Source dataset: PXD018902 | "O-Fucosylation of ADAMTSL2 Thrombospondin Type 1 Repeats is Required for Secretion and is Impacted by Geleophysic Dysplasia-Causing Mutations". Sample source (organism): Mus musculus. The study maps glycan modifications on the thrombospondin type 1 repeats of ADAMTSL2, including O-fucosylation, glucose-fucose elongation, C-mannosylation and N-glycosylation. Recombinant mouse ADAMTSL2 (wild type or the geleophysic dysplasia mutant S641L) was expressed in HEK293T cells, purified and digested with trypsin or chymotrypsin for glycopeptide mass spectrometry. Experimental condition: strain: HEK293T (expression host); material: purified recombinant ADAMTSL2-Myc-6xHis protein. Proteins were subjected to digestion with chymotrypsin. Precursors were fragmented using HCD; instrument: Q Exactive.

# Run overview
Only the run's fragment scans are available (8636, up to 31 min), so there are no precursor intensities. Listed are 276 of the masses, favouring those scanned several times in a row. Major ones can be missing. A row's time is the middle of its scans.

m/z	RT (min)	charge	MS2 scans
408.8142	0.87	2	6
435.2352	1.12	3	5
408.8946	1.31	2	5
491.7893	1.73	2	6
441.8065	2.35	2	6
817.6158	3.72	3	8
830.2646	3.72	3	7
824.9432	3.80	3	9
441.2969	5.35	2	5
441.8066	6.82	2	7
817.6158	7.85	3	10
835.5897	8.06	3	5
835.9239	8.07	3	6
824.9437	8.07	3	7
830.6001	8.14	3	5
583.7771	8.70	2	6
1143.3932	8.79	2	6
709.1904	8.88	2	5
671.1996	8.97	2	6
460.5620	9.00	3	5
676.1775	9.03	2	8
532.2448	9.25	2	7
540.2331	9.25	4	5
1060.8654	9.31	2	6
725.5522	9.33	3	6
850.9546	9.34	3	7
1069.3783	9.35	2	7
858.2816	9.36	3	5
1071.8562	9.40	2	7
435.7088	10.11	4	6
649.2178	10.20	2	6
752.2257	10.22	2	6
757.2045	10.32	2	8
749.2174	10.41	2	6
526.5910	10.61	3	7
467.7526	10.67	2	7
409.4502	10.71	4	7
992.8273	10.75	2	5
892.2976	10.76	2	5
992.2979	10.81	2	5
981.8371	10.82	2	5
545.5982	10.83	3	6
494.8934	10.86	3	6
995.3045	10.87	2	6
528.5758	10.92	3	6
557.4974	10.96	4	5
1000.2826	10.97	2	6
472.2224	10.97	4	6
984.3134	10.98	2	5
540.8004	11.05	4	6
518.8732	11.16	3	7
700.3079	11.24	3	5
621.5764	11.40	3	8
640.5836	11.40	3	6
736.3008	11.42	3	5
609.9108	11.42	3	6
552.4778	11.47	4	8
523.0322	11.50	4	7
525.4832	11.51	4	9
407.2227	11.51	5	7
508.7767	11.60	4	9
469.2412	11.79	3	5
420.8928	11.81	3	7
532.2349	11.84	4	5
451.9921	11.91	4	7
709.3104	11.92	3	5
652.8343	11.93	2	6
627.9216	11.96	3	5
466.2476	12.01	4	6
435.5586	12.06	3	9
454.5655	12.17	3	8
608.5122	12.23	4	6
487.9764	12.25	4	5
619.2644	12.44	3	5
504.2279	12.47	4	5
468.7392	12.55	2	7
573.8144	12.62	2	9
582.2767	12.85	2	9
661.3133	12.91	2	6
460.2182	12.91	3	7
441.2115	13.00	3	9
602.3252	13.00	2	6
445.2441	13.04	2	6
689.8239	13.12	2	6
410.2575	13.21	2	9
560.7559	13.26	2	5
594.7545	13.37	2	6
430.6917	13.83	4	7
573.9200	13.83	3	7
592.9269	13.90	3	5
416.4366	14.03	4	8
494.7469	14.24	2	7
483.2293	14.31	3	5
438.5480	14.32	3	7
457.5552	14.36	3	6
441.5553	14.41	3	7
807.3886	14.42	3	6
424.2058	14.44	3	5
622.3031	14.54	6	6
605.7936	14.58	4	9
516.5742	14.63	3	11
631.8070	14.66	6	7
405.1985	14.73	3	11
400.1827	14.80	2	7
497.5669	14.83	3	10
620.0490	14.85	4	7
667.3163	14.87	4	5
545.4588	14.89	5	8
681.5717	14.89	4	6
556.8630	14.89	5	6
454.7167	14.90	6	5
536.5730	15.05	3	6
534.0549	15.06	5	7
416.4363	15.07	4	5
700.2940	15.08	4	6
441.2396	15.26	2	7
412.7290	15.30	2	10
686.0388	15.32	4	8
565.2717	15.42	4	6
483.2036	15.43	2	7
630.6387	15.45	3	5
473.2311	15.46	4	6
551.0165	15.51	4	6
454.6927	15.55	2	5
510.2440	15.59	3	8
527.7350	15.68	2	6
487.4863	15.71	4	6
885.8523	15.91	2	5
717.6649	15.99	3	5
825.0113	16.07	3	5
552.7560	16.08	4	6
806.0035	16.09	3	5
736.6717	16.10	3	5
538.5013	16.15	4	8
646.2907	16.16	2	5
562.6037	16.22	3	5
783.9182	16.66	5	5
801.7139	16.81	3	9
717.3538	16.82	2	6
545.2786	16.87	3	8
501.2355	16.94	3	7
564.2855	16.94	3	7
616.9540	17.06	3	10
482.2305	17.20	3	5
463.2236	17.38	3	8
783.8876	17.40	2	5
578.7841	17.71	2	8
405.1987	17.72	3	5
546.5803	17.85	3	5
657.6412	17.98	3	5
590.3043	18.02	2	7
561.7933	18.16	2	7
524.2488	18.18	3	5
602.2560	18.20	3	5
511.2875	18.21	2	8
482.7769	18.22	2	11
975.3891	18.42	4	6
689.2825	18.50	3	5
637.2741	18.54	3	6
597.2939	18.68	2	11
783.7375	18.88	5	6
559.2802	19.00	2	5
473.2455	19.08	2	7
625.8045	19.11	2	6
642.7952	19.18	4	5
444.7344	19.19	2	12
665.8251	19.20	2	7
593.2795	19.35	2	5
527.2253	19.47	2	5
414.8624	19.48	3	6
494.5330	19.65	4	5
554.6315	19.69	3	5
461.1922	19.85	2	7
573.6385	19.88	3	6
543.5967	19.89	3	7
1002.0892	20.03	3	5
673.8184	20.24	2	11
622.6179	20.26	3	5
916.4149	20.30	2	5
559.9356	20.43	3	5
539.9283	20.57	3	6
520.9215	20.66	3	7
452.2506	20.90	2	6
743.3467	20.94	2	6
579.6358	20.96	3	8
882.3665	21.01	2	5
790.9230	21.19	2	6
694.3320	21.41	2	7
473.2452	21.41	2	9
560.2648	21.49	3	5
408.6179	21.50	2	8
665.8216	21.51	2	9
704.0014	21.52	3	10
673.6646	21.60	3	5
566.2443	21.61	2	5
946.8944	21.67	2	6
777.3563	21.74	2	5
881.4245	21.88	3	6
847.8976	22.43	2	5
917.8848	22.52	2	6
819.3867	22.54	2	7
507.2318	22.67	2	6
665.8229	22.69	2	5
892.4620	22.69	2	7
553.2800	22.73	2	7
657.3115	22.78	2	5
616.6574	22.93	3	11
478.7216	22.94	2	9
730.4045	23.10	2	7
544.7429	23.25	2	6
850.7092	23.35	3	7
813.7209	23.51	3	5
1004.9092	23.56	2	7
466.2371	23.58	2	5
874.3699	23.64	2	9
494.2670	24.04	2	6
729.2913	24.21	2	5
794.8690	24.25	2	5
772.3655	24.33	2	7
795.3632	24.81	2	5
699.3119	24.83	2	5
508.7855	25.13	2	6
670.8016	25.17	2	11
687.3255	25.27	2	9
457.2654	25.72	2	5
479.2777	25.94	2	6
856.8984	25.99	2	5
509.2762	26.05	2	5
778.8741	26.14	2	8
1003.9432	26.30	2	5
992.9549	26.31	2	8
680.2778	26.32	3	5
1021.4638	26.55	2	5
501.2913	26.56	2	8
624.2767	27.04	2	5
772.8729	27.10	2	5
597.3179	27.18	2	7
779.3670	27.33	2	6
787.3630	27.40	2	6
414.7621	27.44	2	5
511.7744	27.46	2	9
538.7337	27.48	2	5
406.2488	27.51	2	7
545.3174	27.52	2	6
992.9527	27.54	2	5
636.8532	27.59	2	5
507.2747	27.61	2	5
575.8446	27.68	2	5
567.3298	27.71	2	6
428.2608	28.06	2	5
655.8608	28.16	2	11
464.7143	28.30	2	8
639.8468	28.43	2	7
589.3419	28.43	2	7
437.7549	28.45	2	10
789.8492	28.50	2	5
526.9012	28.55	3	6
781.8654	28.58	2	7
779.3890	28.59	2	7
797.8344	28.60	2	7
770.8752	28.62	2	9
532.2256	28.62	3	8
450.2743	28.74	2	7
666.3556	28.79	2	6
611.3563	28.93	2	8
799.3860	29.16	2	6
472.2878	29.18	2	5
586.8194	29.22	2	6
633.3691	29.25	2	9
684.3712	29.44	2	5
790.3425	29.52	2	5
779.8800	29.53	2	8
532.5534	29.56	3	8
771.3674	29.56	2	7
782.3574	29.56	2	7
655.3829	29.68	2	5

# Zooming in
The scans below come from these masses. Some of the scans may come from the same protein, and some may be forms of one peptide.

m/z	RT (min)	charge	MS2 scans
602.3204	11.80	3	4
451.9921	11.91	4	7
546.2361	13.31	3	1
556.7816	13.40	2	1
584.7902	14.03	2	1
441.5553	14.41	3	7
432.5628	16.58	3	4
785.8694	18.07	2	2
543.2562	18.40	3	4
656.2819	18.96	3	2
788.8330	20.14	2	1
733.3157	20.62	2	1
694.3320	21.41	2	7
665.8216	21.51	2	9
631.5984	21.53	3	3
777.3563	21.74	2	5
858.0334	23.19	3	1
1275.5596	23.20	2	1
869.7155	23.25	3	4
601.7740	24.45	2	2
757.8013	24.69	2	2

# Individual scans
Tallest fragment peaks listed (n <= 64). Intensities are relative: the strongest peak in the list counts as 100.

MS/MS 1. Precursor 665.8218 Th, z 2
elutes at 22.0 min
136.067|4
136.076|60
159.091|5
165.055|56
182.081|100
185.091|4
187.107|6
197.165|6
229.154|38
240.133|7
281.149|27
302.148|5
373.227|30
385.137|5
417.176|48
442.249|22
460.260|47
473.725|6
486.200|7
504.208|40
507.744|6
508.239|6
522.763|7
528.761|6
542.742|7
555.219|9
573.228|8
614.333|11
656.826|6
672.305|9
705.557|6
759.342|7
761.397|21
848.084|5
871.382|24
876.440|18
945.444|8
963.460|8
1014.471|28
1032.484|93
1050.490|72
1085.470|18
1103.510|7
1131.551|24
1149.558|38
What each peak is: {"182.081": "y1", "281.149": "y2", "871.382": "y8", "373.227": "b3", "460.260": "b4", "614.333": "b6", "761.397": "b7", "963.460": "b9", "1050.490": "b10", "1149.558": "b11", "442.249": "b4-H2O", "945.444": "b9-H2O", "473.725": "b9-NH3++", "1032.484": "b10-H2O", "1131.551": "b11-H2O", "185.091": "int. SP", "187.107": "int. SV", "302.148": "int. PGF", "417.176": "int. PGFD", "504.208": "int. PGFDS", "136.076": "imm(Y)"}
Assignment: KMLSPGFDSSVY 99%
Source protein: ADAMTS-like protein 2 (Adamtsl2, Q7TSK7)

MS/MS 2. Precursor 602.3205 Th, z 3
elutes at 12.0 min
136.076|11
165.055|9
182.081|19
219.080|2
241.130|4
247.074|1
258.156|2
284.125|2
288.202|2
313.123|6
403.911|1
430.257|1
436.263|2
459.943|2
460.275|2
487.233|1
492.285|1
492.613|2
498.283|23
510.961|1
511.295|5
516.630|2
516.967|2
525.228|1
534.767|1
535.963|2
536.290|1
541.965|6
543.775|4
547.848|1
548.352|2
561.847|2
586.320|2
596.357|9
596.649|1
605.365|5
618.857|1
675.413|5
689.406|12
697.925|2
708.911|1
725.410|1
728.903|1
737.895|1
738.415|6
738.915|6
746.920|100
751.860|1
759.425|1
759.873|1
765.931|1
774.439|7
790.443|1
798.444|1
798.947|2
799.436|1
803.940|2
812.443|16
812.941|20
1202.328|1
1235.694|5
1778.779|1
What each peak is: {"182.081": "y1", "313.123": "y2", "258.156": "b2", "561.847": "b10++", "605.365": "b11++", "689.406": "b13++", "746.920": "b14++", "812.443": "b15++", "241.130": "b2-NH3", "596.357": "b11-H2O++", "738.415": "b14-NH3++", "596.649": "parent-NH3+++", "219.080": "int. DM-CO", "247.074": "int. DM", "284.125": "int. PAD", "136.076": "imm(Y)", "738.915": "b14-NH3++ isotope", "812.941": "b15++ isotope"}
Assignment: TRPKARKQGVSPADMY 90%
Source protein: ADAMTS-like protein 2 (Adamtsl2, Q7TSK7)

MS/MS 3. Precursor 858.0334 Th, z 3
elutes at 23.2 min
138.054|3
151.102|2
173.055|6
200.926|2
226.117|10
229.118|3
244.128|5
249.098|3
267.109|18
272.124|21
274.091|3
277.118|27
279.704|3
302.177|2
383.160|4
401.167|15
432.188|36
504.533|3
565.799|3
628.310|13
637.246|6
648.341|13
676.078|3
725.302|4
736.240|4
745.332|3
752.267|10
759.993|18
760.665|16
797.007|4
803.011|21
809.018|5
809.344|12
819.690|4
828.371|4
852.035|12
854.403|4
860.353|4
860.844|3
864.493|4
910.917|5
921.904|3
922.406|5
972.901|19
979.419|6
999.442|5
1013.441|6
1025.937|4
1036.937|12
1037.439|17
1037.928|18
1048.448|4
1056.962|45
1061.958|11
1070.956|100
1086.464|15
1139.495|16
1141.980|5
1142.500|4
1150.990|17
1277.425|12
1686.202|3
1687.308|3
What each peak is: {"432.188": "y3", "628.310": "y5", "854.403": "y7", "648.341": "y11++", "910.917": "y15++", "979.419": "y16++", "1036.937": "y17++", "1086.464": "y18++", "1150.990": "y19++", "819.690": "y21+++", "173.055": "b2", "272.124": "b3", "401.167": "b4", "752.267": "b7", "1277.425": "b11", "972.901": "b17++", "1070.956": "b19++", "1139.495": "b20++", "277.118": "y2-H2O", "1141.980": "y19-H2O++", "383.160": "b4-H2O", "1061.958": "b19-H2O++", "244.128": "a3", "852.035": "parent-H2O+++", "229.118": "int. VE", "249.098": "int. HE-H2O", "267.109": "int. HE", "1037.439": "y17++ isotope"}
Assignment: DGVEVDDSYC[Carbamidomethyl]DALTRPEPVHEF with a sodium ion in place of a proton (+21.982 Da); the site is not settled 90%
Source protein: ADAMTS-like protein 2 (Adamtsl2, Q7TSK7)

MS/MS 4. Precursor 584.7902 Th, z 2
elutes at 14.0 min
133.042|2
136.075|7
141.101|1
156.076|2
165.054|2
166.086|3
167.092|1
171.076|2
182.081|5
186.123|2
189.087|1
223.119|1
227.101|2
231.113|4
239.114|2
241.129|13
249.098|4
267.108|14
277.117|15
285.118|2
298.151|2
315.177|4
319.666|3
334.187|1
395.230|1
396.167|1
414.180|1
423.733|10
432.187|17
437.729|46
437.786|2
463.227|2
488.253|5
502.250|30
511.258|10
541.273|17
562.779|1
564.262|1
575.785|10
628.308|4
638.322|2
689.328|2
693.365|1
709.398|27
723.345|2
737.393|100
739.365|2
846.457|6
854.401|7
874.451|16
Compared with scan 3, this peptide measures about 1403.51 Da lighter. Shared peaks include scan 3's y3, y5 and y7. Moved by the same mass, divided by the ion's charge: that scan's b20++ to 437.729 (b7++ here).
What each peak is: {"166.086": "y1", "432.187": "y3", "628.308": "y5", "854.401": "y7", "315.177": "b2", "541.273": "b4", "638.322": "b5", "319.666": "b5++", "737.393": "b6", "874.451": "b7", "437.729": "b7++", "502.250": "b8++", "277.117": "y2-H2O", "414.180": "y3-H2O", "298.151": "b2-NH3", "709.398": "a6", "846.457": "a7", "575.785": "parent-H2O++", "227.101": "int. PE", "239.114": "int. HE-CO", "249.098": "int. HE-H2O", "267.108": "int. HE", "334.187": "int. PVH", "463.227": "int. EPVH", "689.328": "int. PEPVHE"}
Assignment: [Carbamidomethyl]-TRPEPVHEF 75%
Source protein: ADAMTS-like protein 2 (Adamtsl2, Q7TSK7), if the peptide is right

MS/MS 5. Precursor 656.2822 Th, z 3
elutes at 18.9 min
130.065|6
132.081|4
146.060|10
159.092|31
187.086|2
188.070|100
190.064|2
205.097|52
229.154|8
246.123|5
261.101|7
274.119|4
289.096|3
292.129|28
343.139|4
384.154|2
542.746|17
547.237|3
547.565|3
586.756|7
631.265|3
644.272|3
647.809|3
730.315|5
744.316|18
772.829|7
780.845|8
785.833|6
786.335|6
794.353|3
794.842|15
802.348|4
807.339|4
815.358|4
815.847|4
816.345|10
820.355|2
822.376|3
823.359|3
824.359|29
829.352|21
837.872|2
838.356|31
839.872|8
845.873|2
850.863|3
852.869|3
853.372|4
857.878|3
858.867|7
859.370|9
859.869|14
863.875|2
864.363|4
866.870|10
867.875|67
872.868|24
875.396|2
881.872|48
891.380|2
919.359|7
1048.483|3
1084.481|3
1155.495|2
What each peak is: {"205.097": "y1", "292.129": "y2", "1048.483": "y8", "839.872": "y13++", "875.396": "y14++", "289.096": "b2", "631.265": "b5", "919.359": "b7", "586.756": "b9++", "744.316": "b11++", "794.842": "b12++", "838.356": "b13++", "881.872": "b14++", "187.086": "y1-H2O", "274.119": "y2-H2O", "866.870": "y14-NH3++", "785.833": "b12-H2O++", "829.352": "b13-H2O++", "872.868": "b14-H2O++", "190.064": "a1", "261.101": "a2", "159.092": "imm(W)", "786.335": "b12-H2O++ isotope"}
Assignment: [Carbamidomethyl]-C[Carbamidomethyl]AGREC[Carbamidomethyl]QPRWETSSW 90%
Source protein: ADAMTS-like protein 2 (Adamtsl2, Q7TSK7)

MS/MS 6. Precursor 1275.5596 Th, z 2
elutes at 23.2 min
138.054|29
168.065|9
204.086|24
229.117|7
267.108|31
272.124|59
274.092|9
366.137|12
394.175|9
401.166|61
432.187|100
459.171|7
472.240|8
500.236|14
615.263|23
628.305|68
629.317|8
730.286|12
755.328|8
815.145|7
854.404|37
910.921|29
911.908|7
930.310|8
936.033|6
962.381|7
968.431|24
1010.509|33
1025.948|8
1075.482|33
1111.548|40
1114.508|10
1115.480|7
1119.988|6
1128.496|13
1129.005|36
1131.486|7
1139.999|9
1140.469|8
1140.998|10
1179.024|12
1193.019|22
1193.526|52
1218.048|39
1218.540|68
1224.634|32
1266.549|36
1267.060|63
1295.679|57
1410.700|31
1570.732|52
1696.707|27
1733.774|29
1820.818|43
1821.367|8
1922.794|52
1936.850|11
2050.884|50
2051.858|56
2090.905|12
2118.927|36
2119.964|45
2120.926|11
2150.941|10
Against scan 3, this peptide measures about 21.97 Da lighter. Recurring here: that scan's b3, b4, y3, y5, y7 and y15++. Shifted by that mass, divided by the ion's charge: that scan's b7 to 730.286, b20++ to 1128.496, y16++ to 968.431, y17++ to 1025.948, y18++ to 1075.482.
What each peak is: {"432.187": "y3", "628.305": "y5", "854.404": "y7", "1010.509": "y8", "1111.548": "y9", "1224.634": "y10", "1295.679": "y11", "1410.700": "y12", "1570.732": "y13", "1733.774": "y14", "1820.818": "y15", "910.921": "y15++", "968.431": "y16++", "2050.884": "y17", "1025.948": "y17++", "1075.482": "y18++", "1139.999": "y19++", "1218.048": "y21++", "272.124": "b3", "401.166": "b4", "500.236": "b5", "615.263": "b6", "730.286": "b7", "1696.707": "b15", "1922.794": "b17", "2118.927": "b19", "1128.496": "b20++", "1193.019": "b21++", "1131.486": "y19-NH3++", "962.381": "b9-H2O", "1119.988": "b20-NH3++", "472.240": "a5", "1266.549": "parent-H2O++", "1267.060": "parent-NH3++", "229.117": "int. VE", "267.108": "int. HE", "459.171": "int. EVDD", "1193.526": "b21++ isotope", "1218.540": "y21++ isotope"}
Assignment: DGVEVDDSYC[Carbamidomethyl]DALTRPEPVHEF 99%
Source protein: ADAMTS-like protein 2 (Adamtsl2, Q7TSK7)

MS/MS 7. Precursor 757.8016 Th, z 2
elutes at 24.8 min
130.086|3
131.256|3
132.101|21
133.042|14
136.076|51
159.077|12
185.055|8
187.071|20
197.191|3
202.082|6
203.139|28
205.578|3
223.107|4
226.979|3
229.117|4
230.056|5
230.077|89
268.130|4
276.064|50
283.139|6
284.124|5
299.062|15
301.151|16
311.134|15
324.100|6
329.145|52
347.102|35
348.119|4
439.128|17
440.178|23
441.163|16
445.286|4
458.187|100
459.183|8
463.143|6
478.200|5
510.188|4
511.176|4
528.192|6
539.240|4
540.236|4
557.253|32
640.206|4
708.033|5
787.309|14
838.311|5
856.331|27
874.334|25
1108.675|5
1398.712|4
What each peak is: {"132.101": "y1", "203.139": "y2", "478.200": "y4", "230.077": "b2", "329.145": "b3", "458.187": "b4", "557.253": "b5", "787.309": "b7", "874.334": "b8", "311.134": "b3-H2O", "440.178": "b4-H2O", "539.240": "b5-H2O", "856.331": "b8-H2O", "202.082": "a2", "301.151": "a3", "159.077": "int. DA-CO", "187.071": "int. DA", "229.117": "int. VE", "276.064": "int. C[Carbamidomethyl]D", "324.100": "int. YC[Carbamidomethyl]", "347.102": "int. C[Carbamidomethyl]DA", "439.128": "int. YC[Carbamidomethyl]D", "133.042": "imm(C(cam))", "136.076": "imm(Y)"}
Assignment: [Carbamidomethyl]-DGVEVDDSYC[Carbamidomethyl]DAL 55% or D[Carbamidomethyl]GVEVDDSYC[Carbamidomethyl]DAL 20%
Localization is not certain.
Source protein: ADAMTS-like protein 2 (Adamtsl2, Q7TSK7), if the peptide is right

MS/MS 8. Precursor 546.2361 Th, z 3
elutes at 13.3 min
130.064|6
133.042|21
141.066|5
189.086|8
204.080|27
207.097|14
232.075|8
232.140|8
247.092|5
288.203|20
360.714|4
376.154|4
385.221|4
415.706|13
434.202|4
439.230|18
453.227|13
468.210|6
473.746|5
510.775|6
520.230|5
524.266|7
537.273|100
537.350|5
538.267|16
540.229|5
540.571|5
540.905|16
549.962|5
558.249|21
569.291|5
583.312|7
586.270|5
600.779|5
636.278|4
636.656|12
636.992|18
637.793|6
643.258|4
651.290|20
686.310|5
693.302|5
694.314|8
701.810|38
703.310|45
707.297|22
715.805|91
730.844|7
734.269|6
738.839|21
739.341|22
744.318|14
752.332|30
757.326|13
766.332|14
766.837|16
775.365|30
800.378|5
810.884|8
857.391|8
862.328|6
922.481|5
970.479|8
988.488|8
What each peak is: {"207.097": "y2", "775.365": "y6", "703.310": "y11++", "738.839": "y12++", "232.075": "b2", "734.269": "b6", "862.328": "b7", "558.249": "b9++", "651.290": "b10++", "715.805": "b11++", "766.332": "b12++", "189.086": "y2-H2O", "694.314": "y11-H2O++", "707.297": "b11-NH3++", "757.326": "b12-H2O++", "133.042": "a1", "204.080": "a2", "540.229": "parent-H2O+++", "540.571": "parent-NH3+++", "739.341": "y12++ isotope", "766.837": "b12++ isotope"}
Assignment: C[Carbamidomethyl]AGREC[Carbamidomethyl]QPRWETS 99%
Source protein: ADAMTS-like protein 2 (Adamtsl2, Q7TSK7)

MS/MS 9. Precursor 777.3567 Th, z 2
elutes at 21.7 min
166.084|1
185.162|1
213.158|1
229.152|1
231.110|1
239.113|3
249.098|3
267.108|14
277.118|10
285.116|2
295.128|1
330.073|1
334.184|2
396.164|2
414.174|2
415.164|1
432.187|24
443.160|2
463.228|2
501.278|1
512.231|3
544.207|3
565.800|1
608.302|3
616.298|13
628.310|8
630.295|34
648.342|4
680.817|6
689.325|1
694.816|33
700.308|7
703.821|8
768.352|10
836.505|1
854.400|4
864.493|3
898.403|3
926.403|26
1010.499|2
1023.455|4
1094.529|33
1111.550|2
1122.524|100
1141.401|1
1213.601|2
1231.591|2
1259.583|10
Relative to scan 6, the neutral mass is about 996.41 Da lighter. The peaks in common include scan 6's y3, y5, y7, y8 and y9. Moved by the same mass, divided by the ion's charge: scan 6's b15 to 700.308 (b6 here), b17 to 926.403 (b8 here), b19 to 1122.524 (b10 here), b20++ to 630.295 (b11++ here), b21++ to 694.816 (b12++ here).
What each peak is: {"166.084": "y1", "295.128": "y2", "432.187": "y3", "628.310": "y5", "854.400": "y7", "1010.499": "y8", "1111.550": "y9", "648.342": "y11++", "330.073": "b3", "443.160": "b4", "544.207": "b5", "700.308": "b6", "926.403": "b8", "1023.455": "b9", "512.231": "b9++", "1122.524": "b10", "1259.583": "b11", "630.295": "b11++", "694.816": "b12++", "277.118": "y2-H2O", "414.174": "y3-H2O", "1094.529": "y9-NH3", "415.164": "a4", "898.403": "a8", "1231.591": "a11", "768.352": "parent-H2O++", "239.113": "int. HE-CO", "249.098": "int. HE-H2O", "267.108": "int. HE", "463.228": "int. EPVH", "689.325": "int. PEPVHE"}
Assignment: C[Pyro-carbamidomethyl]DALTRPEPVHEF 75%
Source protein: ADAMTS-like protein 2 (Adamtsl2, Q7TSK7), if the peptide is right

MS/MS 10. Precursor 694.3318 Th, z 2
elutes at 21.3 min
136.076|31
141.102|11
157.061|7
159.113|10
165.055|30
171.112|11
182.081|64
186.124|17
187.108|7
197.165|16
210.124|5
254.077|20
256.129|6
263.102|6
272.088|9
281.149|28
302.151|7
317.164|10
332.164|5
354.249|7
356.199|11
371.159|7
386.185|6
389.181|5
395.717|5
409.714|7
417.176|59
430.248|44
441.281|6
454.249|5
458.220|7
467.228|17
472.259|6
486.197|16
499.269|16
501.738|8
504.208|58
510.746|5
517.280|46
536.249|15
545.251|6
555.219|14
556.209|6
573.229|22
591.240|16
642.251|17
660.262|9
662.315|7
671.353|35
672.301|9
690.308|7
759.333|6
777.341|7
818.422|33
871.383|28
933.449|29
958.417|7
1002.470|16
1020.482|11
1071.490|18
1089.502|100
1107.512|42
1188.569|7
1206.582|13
Compared with scan 1, the neutral mass is about 57.02 Da heavier. Shared peaks include scan 1's y1, y2 and y8. Moved by the same mass: scan 1's b3 to 430.248, b4 to 517.280, b6 to 671.353, b7 to 818.422, b9 to 1020.482.
What each peak is: {"182.081": "y1", "281.149": "y2", "871.383": "y8", "958.417": "y9", "1071.490": "y10", "317.164": "b2", "430.248": "b3", "517.280": "b4", "671.353": "b6", "818.422": "b7", "409.714": "b7++", "933.449": "b8", "467.228": "b8++", "1020.482": "b9", "510.746": "b9++", "1107.512": "b10", "1206.582": "b11", "499.269": "b4-H2O", "458.220": "b8-H2O++", "1002.470": "b9-H2O", "501.738": "b9-H2O++", "1089.502": "b10-H2O", "545.251": "b10-H2O++", "1188.569": "b11-H2O", "159.113": "int. SV-CO", "187.108": "int. SV", "263.102": "int. FD", "302.151": "int. PGF", "332.164": "int. MLS", "389.181": "int. SPGF", "417.176": "int. PGFD", "504.208": "int. PGFDS", "591.240": "int. PGFDSS", "136.076": "imm(Y)"}
Assignment: K[Carbamidomethyl]MLSPGFDSSVY 55% or [Carbamidomethyl]-KMLSPGFDSSVY 30%
Localization is not certain.
Source protein: ADAMTS-like protein 2 (Adamtsl2, Q7TSK7)

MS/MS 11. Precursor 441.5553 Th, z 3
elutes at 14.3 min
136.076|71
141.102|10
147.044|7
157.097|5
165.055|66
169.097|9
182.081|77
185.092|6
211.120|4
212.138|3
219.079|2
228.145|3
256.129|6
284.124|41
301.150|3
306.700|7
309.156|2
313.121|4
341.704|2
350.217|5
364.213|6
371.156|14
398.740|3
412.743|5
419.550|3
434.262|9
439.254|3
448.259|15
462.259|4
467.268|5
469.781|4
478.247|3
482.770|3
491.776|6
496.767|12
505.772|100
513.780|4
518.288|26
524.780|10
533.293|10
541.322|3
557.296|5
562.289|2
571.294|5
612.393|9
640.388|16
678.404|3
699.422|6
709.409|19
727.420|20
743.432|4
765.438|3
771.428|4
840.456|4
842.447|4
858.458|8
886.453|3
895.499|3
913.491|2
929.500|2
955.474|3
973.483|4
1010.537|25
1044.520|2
Compared with scan 2, the neutral mass is about 482.30 Da lighter. The peaks in common include that scan's y1 and y2. Moved by the same mass, divided by the ion's charge: that scan's b11++ to 364.213 (b7++ here), b13++ to 448.259 (b9++ here), b14++ to 505.772 (b10++ here), b15++ to 571.294 (b11++ here).
What each peak is: {"182.081": "y1", "313.121": "y2", "228.145": "b2", "541.322": "b5", "640.388": "b6", "727.420": "b7", "364.213": "b7++", "412.743": "b8++", "895.499": "b9", "448.259": "b9++", "1010.537": "b10", "505.772": "b10++", "571.294": "b11++", "211.120": "b2-NH3", "467.268": "b4-NH3", "709.409": "b7-H2O", "439.254": "b9-H2O++", "496.767": "b10-H2O++", "562.289": "b11-H2O++", "612.393": "a6", "699.422": "a7", "141.102": "int. PA-CO", "157.097": "int. GV", "169.097": "int. PA", "185.092": "int. SP", "256.129": "int. SPA", "284.124": "int. PAD", "371.156": "int. SPAD", "136.076": "imm(Y)"}
Assignment: ARKQGVSPADMY 99%
Source protein: ADAMTS-like protein 2 (Adamtsl2, Q7TSK7)

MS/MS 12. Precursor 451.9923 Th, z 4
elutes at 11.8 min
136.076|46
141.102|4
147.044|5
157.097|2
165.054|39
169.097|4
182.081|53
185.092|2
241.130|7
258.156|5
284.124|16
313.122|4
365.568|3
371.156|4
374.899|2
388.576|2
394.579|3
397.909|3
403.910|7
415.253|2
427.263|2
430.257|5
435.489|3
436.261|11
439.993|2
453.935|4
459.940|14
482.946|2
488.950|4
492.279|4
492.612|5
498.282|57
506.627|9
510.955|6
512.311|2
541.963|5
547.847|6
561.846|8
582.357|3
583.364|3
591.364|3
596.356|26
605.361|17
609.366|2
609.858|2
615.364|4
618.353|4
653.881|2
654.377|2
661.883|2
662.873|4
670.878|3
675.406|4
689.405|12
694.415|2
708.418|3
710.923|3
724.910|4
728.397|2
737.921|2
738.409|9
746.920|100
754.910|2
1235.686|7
Same neutral mass as scan 2, in a different charge state and at about the same time. Recurring here: scan 2's b2, b10++, b11++, b13++, b14++, y1 and y2.
What each peak is: {"182.081": "y1", "313.122": "y2", "258.156": "b2", "512.311": "b9++", "561.846": "b10++", "374.899": "b10+++", "605.361": "b11++", "403.910": "b11+++", "436.261": "b12+++", "689.405": "b13++", "459.940": "b13+++", "746.920": "b14++", "498.282": "b14+++", "541.963": "b15+++", "241.130": "b2-NH3", "596.356": "b11-H2O++", "737.921": "b14-H2O++", "738.409": "b14-NH3++", "141.102": "int. PA-CO", "157.097": "int. GV", "169.097": "int. PA", "185.092": "int. SP", "284.124": "int. PAD", "371.156": "int. SPAD", "136.076": "imm(Y)"}
Assignment: TRPKARKQGVSPADMY 99%
Source protein: ADAMTS-like protein 2 (Adamtsl2, Q7TSK7)

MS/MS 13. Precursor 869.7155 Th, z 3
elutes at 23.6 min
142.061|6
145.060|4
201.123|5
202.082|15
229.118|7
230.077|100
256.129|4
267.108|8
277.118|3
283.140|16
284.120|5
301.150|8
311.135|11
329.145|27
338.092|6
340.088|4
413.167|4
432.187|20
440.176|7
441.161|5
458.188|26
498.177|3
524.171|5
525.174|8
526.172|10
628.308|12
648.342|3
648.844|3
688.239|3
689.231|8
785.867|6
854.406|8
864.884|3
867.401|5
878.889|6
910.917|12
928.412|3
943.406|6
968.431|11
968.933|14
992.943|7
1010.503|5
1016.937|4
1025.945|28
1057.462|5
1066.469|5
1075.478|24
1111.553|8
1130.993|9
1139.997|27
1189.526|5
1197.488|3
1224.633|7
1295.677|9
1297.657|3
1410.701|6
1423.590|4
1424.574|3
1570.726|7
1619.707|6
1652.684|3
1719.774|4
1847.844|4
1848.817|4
What each peak is: {"432.187": "y3", "628.308": "y5", "854.406": "y7", "1010.503": "y8", "1111.553": "y9", "1224.633": "y10", "1295.677": "y11", "648.342": "y11++", "1410.701": "y12", "1570.726": "y13", "785.867": "y13++", "867.401": "y14++", "910.917": "y15++", "968.431": "y16++", "1025.945": "y17++", "1075.478": "y18++", "1139.997": "y19++", "1189.526": "y20++", "230.077": "b2", "329.145": "b3", "458.188": "b4", "277.118": "y2-H2O", "1016.937": "y17-H2O++", "1066.469": "y18-H2O++", "1130.993": "y19-H2O++", "311.135": "b3-H2O", "440.176": "b4-H2O", "145.060": "a1", "202.082": "a2", "301.150": "a3", "201.123": "int. VE-CO", "229.118": "int. VE", "267.108": "int. HE", "648.844": "y11++ isotope", "968.933": "y16++ isotope"}
Assignment: [Carbamidomethyl]-DGVEVDDSYC[Carbamidomethyl]DALTRPEPVHEF 45% or D[Carbamidomethyl]GVEVDDSYC[Carbamidomethyl]DALTRPEPVHEF 25%
Localization is not certain.
Source protein: ADAMTS-like protein 2 (Adamtsl2, Q7TSK7), if the peptide is right

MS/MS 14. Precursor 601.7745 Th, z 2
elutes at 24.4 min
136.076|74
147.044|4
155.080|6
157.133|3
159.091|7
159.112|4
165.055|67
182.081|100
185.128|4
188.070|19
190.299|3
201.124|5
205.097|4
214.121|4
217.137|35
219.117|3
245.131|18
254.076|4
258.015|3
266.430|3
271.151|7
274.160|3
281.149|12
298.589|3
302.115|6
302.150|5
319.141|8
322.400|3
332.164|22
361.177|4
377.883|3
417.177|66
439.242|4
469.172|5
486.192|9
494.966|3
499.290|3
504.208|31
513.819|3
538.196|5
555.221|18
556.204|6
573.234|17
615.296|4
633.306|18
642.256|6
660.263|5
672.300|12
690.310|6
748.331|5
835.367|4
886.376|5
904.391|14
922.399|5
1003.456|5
Relative to scan 1, the neutral mass is about 128.09 Da lighter. Shared peaks include scan 1's y1 and y2. Shifted by that mass: scan 1's b3 to 245.131 (b2 here), b4 to 332.164 (b3 here), b7 to 633.306 (b6 here), b9 to 835.367 (b8 here), b10 to 922.399 (b9 here).
What each peak is: {"182.081": "y1", "281.149": "y2", "245.131": "b2", "332.164": "b3", "633.306": "b6", "748.331": "b7", "835.367": "b8", "922.399": "b9", "615.296": "b6-H2O", "904.391": "b9-H2O", "1003.456": "b10-H2O", "217.137": "a2", "155.080": "int. PG", "201.124": "int. LS", "205.097": "int. GF", "302.150": "int. PGF", "417.177": "int. PGFD", "504.208": "int. PGFDS", "136.076": "imm(Y)"}
Assignment: MLSPGFDSSVY 99%
Source protein: ADAMTS-like protein 2 (Adamtsl2, Q7TSK7)

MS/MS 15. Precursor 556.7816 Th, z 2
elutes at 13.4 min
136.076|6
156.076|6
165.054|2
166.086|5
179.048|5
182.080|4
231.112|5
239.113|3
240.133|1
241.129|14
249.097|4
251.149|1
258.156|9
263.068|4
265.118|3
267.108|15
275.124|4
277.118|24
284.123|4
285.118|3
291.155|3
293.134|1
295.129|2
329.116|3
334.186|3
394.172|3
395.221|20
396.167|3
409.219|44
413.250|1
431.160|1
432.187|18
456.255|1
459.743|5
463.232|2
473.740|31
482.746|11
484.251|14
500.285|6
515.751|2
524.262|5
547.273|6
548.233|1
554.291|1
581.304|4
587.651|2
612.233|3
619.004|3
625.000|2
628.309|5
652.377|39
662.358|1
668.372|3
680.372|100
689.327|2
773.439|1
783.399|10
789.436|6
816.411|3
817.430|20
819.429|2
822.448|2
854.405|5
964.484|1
What each peak is: {"166.086": "y1", "295.129": "y2", "432.187": "y3", "628.309": "y5", "854.405": "y7", "258.156": "b2", "484.251": "b4", "581.304": "b5", "291.155": "b5++", "680.372": "b6", "817.430": "b7", "409.219": "b7++", "473.740": "b8++", "277.118": "y2-H2O", "241.129": "b2-NH3", "662.358": "b6-H2O", "456.255": "a4", "652.377": "a6", "789.436": "a7", "547.273": "parent-H2O++", "239.113": "int. HE-CO", "249.097": "int. HE-H2O", "267.108": "int. HE", "334.186": "int. PVH", "463.232": "int. EPVH", "689.327": "int. PEPVHE"}
Assignment: TRPEPVHEF picked at isotope +1 99%
Source protein: ADAMTS-like protein 2 (Adamtsl2, Q7TSK7)

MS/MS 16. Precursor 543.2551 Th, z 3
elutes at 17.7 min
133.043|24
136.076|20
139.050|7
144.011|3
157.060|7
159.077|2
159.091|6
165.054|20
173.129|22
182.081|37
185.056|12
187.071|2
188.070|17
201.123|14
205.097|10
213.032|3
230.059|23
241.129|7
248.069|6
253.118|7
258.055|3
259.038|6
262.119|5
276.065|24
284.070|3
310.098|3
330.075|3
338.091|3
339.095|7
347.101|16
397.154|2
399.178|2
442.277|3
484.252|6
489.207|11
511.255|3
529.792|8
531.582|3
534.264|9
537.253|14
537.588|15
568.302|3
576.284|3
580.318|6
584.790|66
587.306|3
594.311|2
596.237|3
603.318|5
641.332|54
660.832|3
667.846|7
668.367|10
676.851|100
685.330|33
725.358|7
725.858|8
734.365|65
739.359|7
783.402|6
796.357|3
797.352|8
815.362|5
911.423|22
What each peak is: {"489.207": "y3", "685.330": "y5", "911.423": "y7", "534.264": "y8++", "584.790": "y9++", "641.332": "y10++", "676.851": "y11++", "734.365": "y12++", "276.065": "b2", "347.101": "b3", "796.357": "y6-H2O", "667.846": "y11-H2O++", "725.358": "y12-H2O++", "258.055": "b2-H2O", "797.352": "b7-NH3", "133.043": "a1", "248.069": "a2", "537.253": "parent-H2O+++", "159.077": "int. DA-CO", "187.071": "int. DA", "442.277": "int. ALTR", "484.252": "int. TRPE", "537.588": "parent-H2O+++ isotope", "725.858": "y12-H2O++ isotope"}
Assignment: C[Carbamidomethyl]DALTRPEPVH[Carbamidomethyl]EF 60% or C[Carbamidomethyl]DALTRPEPVHE[Carbamidomethyl]F 10%
Localization is not certain.
Source protein: ADAMTS-like protein 2 (Adamtsl2, Q7TSK7), if the peptide is right

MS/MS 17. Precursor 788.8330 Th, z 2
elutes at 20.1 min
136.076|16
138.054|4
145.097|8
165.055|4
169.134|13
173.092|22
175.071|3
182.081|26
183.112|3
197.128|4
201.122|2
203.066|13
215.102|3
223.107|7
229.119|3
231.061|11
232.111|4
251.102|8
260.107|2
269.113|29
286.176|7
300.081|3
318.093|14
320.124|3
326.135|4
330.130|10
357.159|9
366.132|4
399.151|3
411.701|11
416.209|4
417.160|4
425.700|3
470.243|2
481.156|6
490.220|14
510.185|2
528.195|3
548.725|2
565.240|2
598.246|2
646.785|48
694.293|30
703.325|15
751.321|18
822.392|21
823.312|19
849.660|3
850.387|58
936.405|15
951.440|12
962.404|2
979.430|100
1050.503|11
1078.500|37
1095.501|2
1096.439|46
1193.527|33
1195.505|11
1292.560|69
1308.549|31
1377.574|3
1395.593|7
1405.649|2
What each peak is: {"182.081": "y1", "269.113": "y2", "260.107": "b2", "416.209": "b3", "694.293": "b5", "751.321": "b6", "850.387": "b7", "425.700": "b7++", "979.430": "b8", "490.220": "b8++", "1078.500": "b9", "1193.527": "b10", "1308.549": "b11", "1395.593": "b12", "251.102": "y2-H2O", "366.132": "y3-H2O", "481.156": "y4-H2O", "962.404": "b8-NH3", "1377.574": "b12-H2O", "232.111": "a2", "822.392": "a7", "951.440": "a8", "1050.503": "a9", "175.071": "int. DS-CO", "201.122": "int. VE-CO", "203.066": "int. DS", "215.102": "int. VD", "229.119": "int. VE", "231.061": "int. DD", "300.081": "int. DDS-H2O", "318.093": "int. DDS", "330.130": "int. VDD", "417.160": "int. VDDS", "136.076": "imm(Y)"}
Assignment: C[Carbamidomethyl]VRYDGVEVDDSY 99%
Source protein: ADAMTS-like protein 2 (Adamtsl2, Q7TSK7)

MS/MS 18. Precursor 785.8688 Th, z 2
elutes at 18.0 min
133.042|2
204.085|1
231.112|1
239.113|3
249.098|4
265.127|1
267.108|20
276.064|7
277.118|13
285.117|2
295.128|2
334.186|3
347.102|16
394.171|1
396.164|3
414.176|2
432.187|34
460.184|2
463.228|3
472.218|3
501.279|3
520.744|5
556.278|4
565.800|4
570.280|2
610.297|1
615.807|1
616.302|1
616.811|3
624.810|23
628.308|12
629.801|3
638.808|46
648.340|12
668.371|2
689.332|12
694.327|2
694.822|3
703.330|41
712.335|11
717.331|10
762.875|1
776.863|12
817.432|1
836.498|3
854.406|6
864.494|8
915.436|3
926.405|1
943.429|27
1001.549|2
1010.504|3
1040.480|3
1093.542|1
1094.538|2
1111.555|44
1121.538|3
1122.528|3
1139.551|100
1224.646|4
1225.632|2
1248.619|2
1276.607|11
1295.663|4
Relative to scan 6, the neutral mass is about 979.38 Da lighter. Shared peaks include that scan's y3, y5, y7, y8, y9, y10 and y11. Shifted by that mass, divided by the ion's charge: scan 6's b15 to 717.331 (b6 here), b17 to 943.429 (b8 here), b19 to 1139.551 (b10 here), b20++ to 638.808 (b11++ here), b21++ to 703.330 (b12++ here).
What each peak is: {"295.128": "y2", "432.187": "y3", "628.308": "y5", "854.406": "y7", "1010.504": "y8", "1111.555": "y9", "556.278": "y9++", "1224.646": "y10", "1295.663": "y11", "648.340": "y11++", "276.064": "b2", "347.102": "b3", "460.184": "b4", "717.331": "b6", "943.429": "b8", "472.218": "b8++", "1040.480": "b9", "520.744": "b9++", "1139.551": "b10", "570.280": "b10++", "1276.607": "b11", "638.808": "b11++", "703.330": "b12++", "277.118": "y2-H2O", "414.176": "y3-H2O", "610.297": "y5-H2O", "1093.542": "y9-H2O", "926.405": "b8-NH3", "1121.538": "b10-H2O", "1122.528": "b10-NH3", "629.801": "b11-H2O++", "694.327": "b12-H2O++", "694.822": "b12-NH3++", "133.042": "a1", "915.436": "a8", "1248.619": "a11", "776.863": "parent-H2O++", "239.113": "int. HE-CO", "249.098": "int. HE-H2O", "267.108": "int. HE", "334.186": "int. PVH", "463.228": "int. EPVH"}
Assignment: C[Carbamidomethyl]DALTRPEPVHEF 99%
Source protein: ADAMTS-like protein 2 (Adamtsl2, Q7TSK7)

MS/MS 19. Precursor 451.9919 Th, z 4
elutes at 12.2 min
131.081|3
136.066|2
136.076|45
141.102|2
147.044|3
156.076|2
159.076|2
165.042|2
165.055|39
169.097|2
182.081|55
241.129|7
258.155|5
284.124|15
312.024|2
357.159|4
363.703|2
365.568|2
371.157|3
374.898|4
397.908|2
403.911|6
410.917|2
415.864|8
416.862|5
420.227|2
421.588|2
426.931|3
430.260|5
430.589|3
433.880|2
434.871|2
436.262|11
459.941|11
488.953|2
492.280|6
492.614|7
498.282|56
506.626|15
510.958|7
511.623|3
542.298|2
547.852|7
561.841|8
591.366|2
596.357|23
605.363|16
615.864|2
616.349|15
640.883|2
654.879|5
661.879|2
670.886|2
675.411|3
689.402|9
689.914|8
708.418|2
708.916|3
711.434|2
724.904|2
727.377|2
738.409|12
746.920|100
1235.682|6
Same neutral mass as scan 2, in a different charge state and at about the same time. Shared peaks include that scan's b2, b10++, b11++, b13++, b14++ and y1.
What each peak is: {"182.081": "y1", "258.155": "b2", "561.841": "b10++", "374.898": "b10+++", "605.363": "b11++", "403.911": "b11+++", "436.262": "b12+++", "689.402": "b13++", "459.941": "b13+++", "746.920": "b14++", "498.282": "b14+++", "241.129": "b2-NH3", "596.357": "b11-H2O++", "738.409": "b14-NH3++", "141.102": "int. PA-CO", "169.097": "int. PA", "284.124": "int. PAD", "371.157": "int. SPAD", "136.076": "imm(Y)"}
Assignment: TRPKARKQGVSPADMY 90%
Source protein: ADAMTS-like protein 2 (Adamtsl2, Q7TSK7)

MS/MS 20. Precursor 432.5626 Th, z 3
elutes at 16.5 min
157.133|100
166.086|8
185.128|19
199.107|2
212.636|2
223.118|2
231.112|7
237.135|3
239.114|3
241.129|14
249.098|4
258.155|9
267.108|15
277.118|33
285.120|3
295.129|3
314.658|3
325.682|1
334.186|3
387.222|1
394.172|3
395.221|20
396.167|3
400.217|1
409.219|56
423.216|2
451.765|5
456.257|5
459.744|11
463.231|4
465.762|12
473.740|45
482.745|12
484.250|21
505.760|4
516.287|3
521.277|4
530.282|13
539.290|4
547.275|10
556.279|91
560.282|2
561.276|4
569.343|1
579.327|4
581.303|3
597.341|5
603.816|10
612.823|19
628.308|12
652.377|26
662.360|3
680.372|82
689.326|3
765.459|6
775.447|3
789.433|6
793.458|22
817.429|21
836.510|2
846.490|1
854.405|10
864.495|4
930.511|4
Compared with scan 18, the neutral mass is about 275.06 Da lighter. The peaks in common include scan 18's y2, y5, y7 and y9++. Shifted by that mass: scan 18's b4 to 185.128 (b2 here), b10 to 864.495 (b8 here).
What each peak is: {"166.086": "y1", "295.129": "y2", "628.308": "y5", "314.658": "y5++", "854.405": "y7", "505.760": "y8++", "556.279": "y9++", "612.823": "y10++", "185.128": "b2", "864.495": "b8", "277.118": "y2-H2O", "547.275": "y9-H2O++", "603.816": "y10-H2O++", "212.636": "b4-H2O++", "325.682": "b6-H2O++", "846.490": "b8-H2O", "157.133": "a2", "237.135": "int. VH", "239.114": "int. HE-CO", "249.098": "int. HE-H2O", "258.155": "int. TR", "267.108": "int. HE", "334.186": "int. PVH", "463.231": "int. EPVH", "484.250": "int. TRPE", "560.282": "int. PEPVH", "689.326": "int. PEPVHE"}
Assignment: ALTRPEPVHEF 99%
Source protein: ADAMTS-like protein 2 (Adamtsl2, Q7TSK7)

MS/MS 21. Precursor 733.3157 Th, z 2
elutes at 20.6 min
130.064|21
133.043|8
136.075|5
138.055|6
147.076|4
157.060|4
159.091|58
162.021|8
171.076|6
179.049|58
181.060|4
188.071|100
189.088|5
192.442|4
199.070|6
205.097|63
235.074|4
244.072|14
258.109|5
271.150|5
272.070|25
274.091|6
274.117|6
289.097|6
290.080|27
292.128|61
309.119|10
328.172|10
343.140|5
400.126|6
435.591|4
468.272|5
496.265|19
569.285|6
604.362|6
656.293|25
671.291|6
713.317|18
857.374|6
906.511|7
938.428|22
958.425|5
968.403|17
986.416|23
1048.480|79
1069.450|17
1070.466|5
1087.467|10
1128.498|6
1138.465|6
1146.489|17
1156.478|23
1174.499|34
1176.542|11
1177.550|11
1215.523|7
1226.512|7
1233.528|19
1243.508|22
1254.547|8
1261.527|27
Compared with scan 5, this peptide measures about 501.21 Da lighter. Shared peaks include scan 5's y1, y2 and y8.
What each peak is: {"205.097": "y1", "292.128": "y2", "1048.480": "y8", "1176.542": "y9", "290.080": "b2", "671.291": "b5", "857.374": "b6", "986.416": "b7", "1087.467": "b8", "1174.499": "b9", "1261.527": "b10", "274.117": "y2-H2O", "272.070": "b2-H2O", "400.126": "b3-H2O", "968.403": "b7-H2O", "1069.450": "b8-H2O", "1156.478": "b9-H2O", "1243.508": "b10-H2O", "958.425": "a7", "1233.528": "a10", "171.076": "int. TS-H2O", "189.088": "int. TS", "289.097": "int. C[Carbamidomethyl]Q", "569.285": "int. PRWE", "133.043": "imm(C(cam))", "159.091": "imm(W)", "1177.550": "y9 isotope"}
Assignment: EC[Carbamidomethyl]QPRWETSSW 90%
Source protein: ADAMTS-like protein 2 (Adamtsl2, Q7TSK7)

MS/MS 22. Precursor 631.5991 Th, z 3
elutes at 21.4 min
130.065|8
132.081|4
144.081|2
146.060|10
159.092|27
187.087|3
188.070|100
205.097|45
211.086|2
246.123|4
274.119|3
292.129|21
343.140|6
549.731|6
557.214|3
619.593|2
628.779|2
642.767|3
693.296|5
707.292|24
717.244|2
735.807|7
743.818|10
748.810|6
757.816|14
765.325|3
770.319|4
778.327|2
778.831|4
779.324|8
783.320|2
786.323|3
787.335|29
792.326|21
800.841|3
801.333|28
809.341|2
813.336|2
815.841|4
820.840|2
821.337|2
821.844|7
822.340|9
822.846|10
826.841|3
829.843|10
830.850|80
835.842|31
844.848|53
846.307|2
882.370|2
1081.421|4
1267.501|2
Compared with scan 5, the neutral mass is about 74.05 Da lighter. The peaks in common include that scan's y1 and y2. Moved by the same mass, divided by the ion's charge: scan 5's b5 to 557.214, b9++ to 549.731, b11++ to 707.292, b12++ to 757.816, b13++ to 801.333.
What each peak is: {"205.097": "y1", "292.129": "y2", "557.214": "b5", "717.244": "b6", "549.731": "b9++", "642.767": "b10++", "707.292": "b11++", "757.816": "b12++", "801.333": "b13++", "844.848": "b14++", "187.087": "y1-H2O", "274.119": "y2-H2O", "1081.421": "b9-NH3", "1267.501": "b10-NH3", "748.810": "b12-H2O++", "792.326": "b13-H2O++", "835.842": "b14-H2O++", "159.092": "imm(W)"}
Assignment: C[Pyro-carbamidomethyl]AGREC[Carbamidomethyl]QPRWETSSW 70%
Source protein: ADAMTS-like protein 2 (Adamtsl2, Q7TSK7), if the peptide is right

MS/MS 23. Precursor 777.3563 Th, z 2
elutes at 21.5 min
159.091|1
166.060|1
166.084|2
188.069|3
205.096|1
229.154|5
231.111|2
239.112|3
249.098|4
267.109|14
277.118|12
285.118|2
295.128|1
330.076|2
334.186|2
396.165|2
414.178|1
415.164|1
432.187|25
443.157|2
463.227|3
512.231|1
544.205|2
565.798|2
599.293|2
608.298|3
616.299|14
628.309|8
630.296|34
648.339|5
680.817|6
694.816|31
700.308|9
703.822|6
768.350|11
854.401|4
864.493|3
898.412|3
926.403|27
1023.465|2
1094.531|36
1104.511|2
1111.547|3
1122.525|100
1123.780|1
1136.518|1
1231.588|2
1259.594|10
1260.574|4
Relative to scan 18, the neutral mass is about 17.02 Da lighter. Shared peaks include scan 18's y2, y3, y5, y7, y9 and y11++. Moved by the same mass: scan 18's b3 to 330.076, b4 to 443.157, b6 to 700.308, b8 to 926.403, b9 to 1023.465.
What each peak is: {"166.084": "y1", "295.128": "y2", "432.187": "y3", "628.309": "y5", "854.401": "y7", "1111.547": "y9", "648.339": "y11++", "330.076": "b3", "443.157": "b4", "544.205": "b5", "700.308": "b6", "926.403": "b8", "1023.465": "b9", "512.231": "b9++", "1122.525": "b10", "1259.594": "b11", "630.296": "b11++", "694.816": "b12++", "277.118": "y2-H2O", "414.178": "y3-H2O", "1094.531": "y9-NH3", "1104.511": "b10-H2O", "415.164": "a4", "898.412": "a8", "1231.588": "a11", "768.350": "parent-H2O++", "239.112": "int. HE-CO", "249.098": "int. HE-H2O", "267.109": "int. HE", "334.186": "int. PVH", "463.227": "int. EPVH"}
Assignment: C[Pyro-carbamidomethyl]DALTRPEPVHEF 75%
Source protein: ADAMTS-like protein 2 (Adamtsl2, Q7TSK7), if the peptide is right

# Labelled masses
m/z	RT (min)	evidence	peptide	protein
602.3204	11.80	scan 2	TRPKARKQGVSPADMY	Adamtsl2
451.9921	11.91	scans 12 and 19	TRPKARKQGVSPADMY	Adamtsl2
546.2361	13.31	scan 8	C[Carbamidomethyl]AGREC[Carbamidomethyl]QPRWETS	Adamtsl2
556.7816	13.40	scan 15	TRPEPVHEF picked at isotope +1	Adamtsl2
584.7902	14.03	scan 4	[Carbamidomethyl]-TRPEPVHEF (uncertain)	Adamtsl2, if the peptide is right
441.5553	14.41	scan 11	ARKQGVSPADMY	Adamtsl2
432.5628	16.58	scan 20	ALTRPEPVHEF	Adamtsl2
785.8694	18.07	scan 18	C[Carbamidomethyl]DALTRPEPVHEF	Adamtsl2
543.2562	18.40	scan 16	C[Carbamidomethyl]DALTRPEPVH[Carbamidomethyl]EF (uncertain)	Adamtsl2, if the peptide is right
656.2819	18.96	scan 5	[Carbamidomethyl]-C[Carbamidomethyl]AGREC[Carbamidomethyl]QPRWETSSW	Adamtsl2
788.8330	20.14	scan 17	C[Carbamidomethyl]VRYDGVEVDDSY	Adamtsl2
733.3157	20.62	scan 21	EC[Carbamidomethyl]QPRWETSSW	Adamtsl2
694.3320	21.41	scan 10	K[Carbamidomethyl]MLSPGFDSSVY (site uncertain)	Adamtsl2
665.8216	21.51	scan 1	KMLSPGFDSSVY	Adamtsl2
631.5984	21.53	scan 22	C[Pyro-carbamidomethyl]AGREC[Carbamidomethyl]QPRWETSSW (uncertain)	Adamtsl2, if the peptide is right
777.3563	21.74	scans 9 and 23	C[Pyro-carbamidomethyl]DALTRPEPVHEF (uncertain)	Adamtsl2, if the peptide is right
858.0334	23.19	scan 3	DGVEVDDSYC[Carbamidomethyl]DALTRPEPVHEF with a sodium ion in place of a proton (+21.982 Da) (unlocalised)	Adamtsl2
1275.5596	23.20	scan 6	DGVEVDDSYC[Carbamidomethyl]DALTRPEPVHEF	Adamtsl2
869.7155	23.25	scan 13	[Carbamidomethyl]-DGVEVDDSYC[Carbamidomethyl]DALTRPEPVHEF (only a guess)	Adamtsl2, if the peptide is right
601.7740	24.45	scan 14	MLSPGFDSSVY	Adamtsl2
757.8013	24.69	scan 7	[Carbamidomethyl]-DGVEVDDSYC[Carbamidomethyl]DAL (uncertain)	Adamtsl2, if the peptide is right

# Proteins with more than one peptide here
- Scans 1, 2, 3, 5, 6, 8, 10, 11, 12, 14, 15, 17, 18, 19, 20 and 21: 12 peptides of ADAMTS-like protein 2 (Adamtsl2, Q7TSK7). These scans cover residues 557-572, 597-637 and 657-668 of its 957 residues. Scans 4, 7, 9, 13, 16, 22 and 23 may belong here too.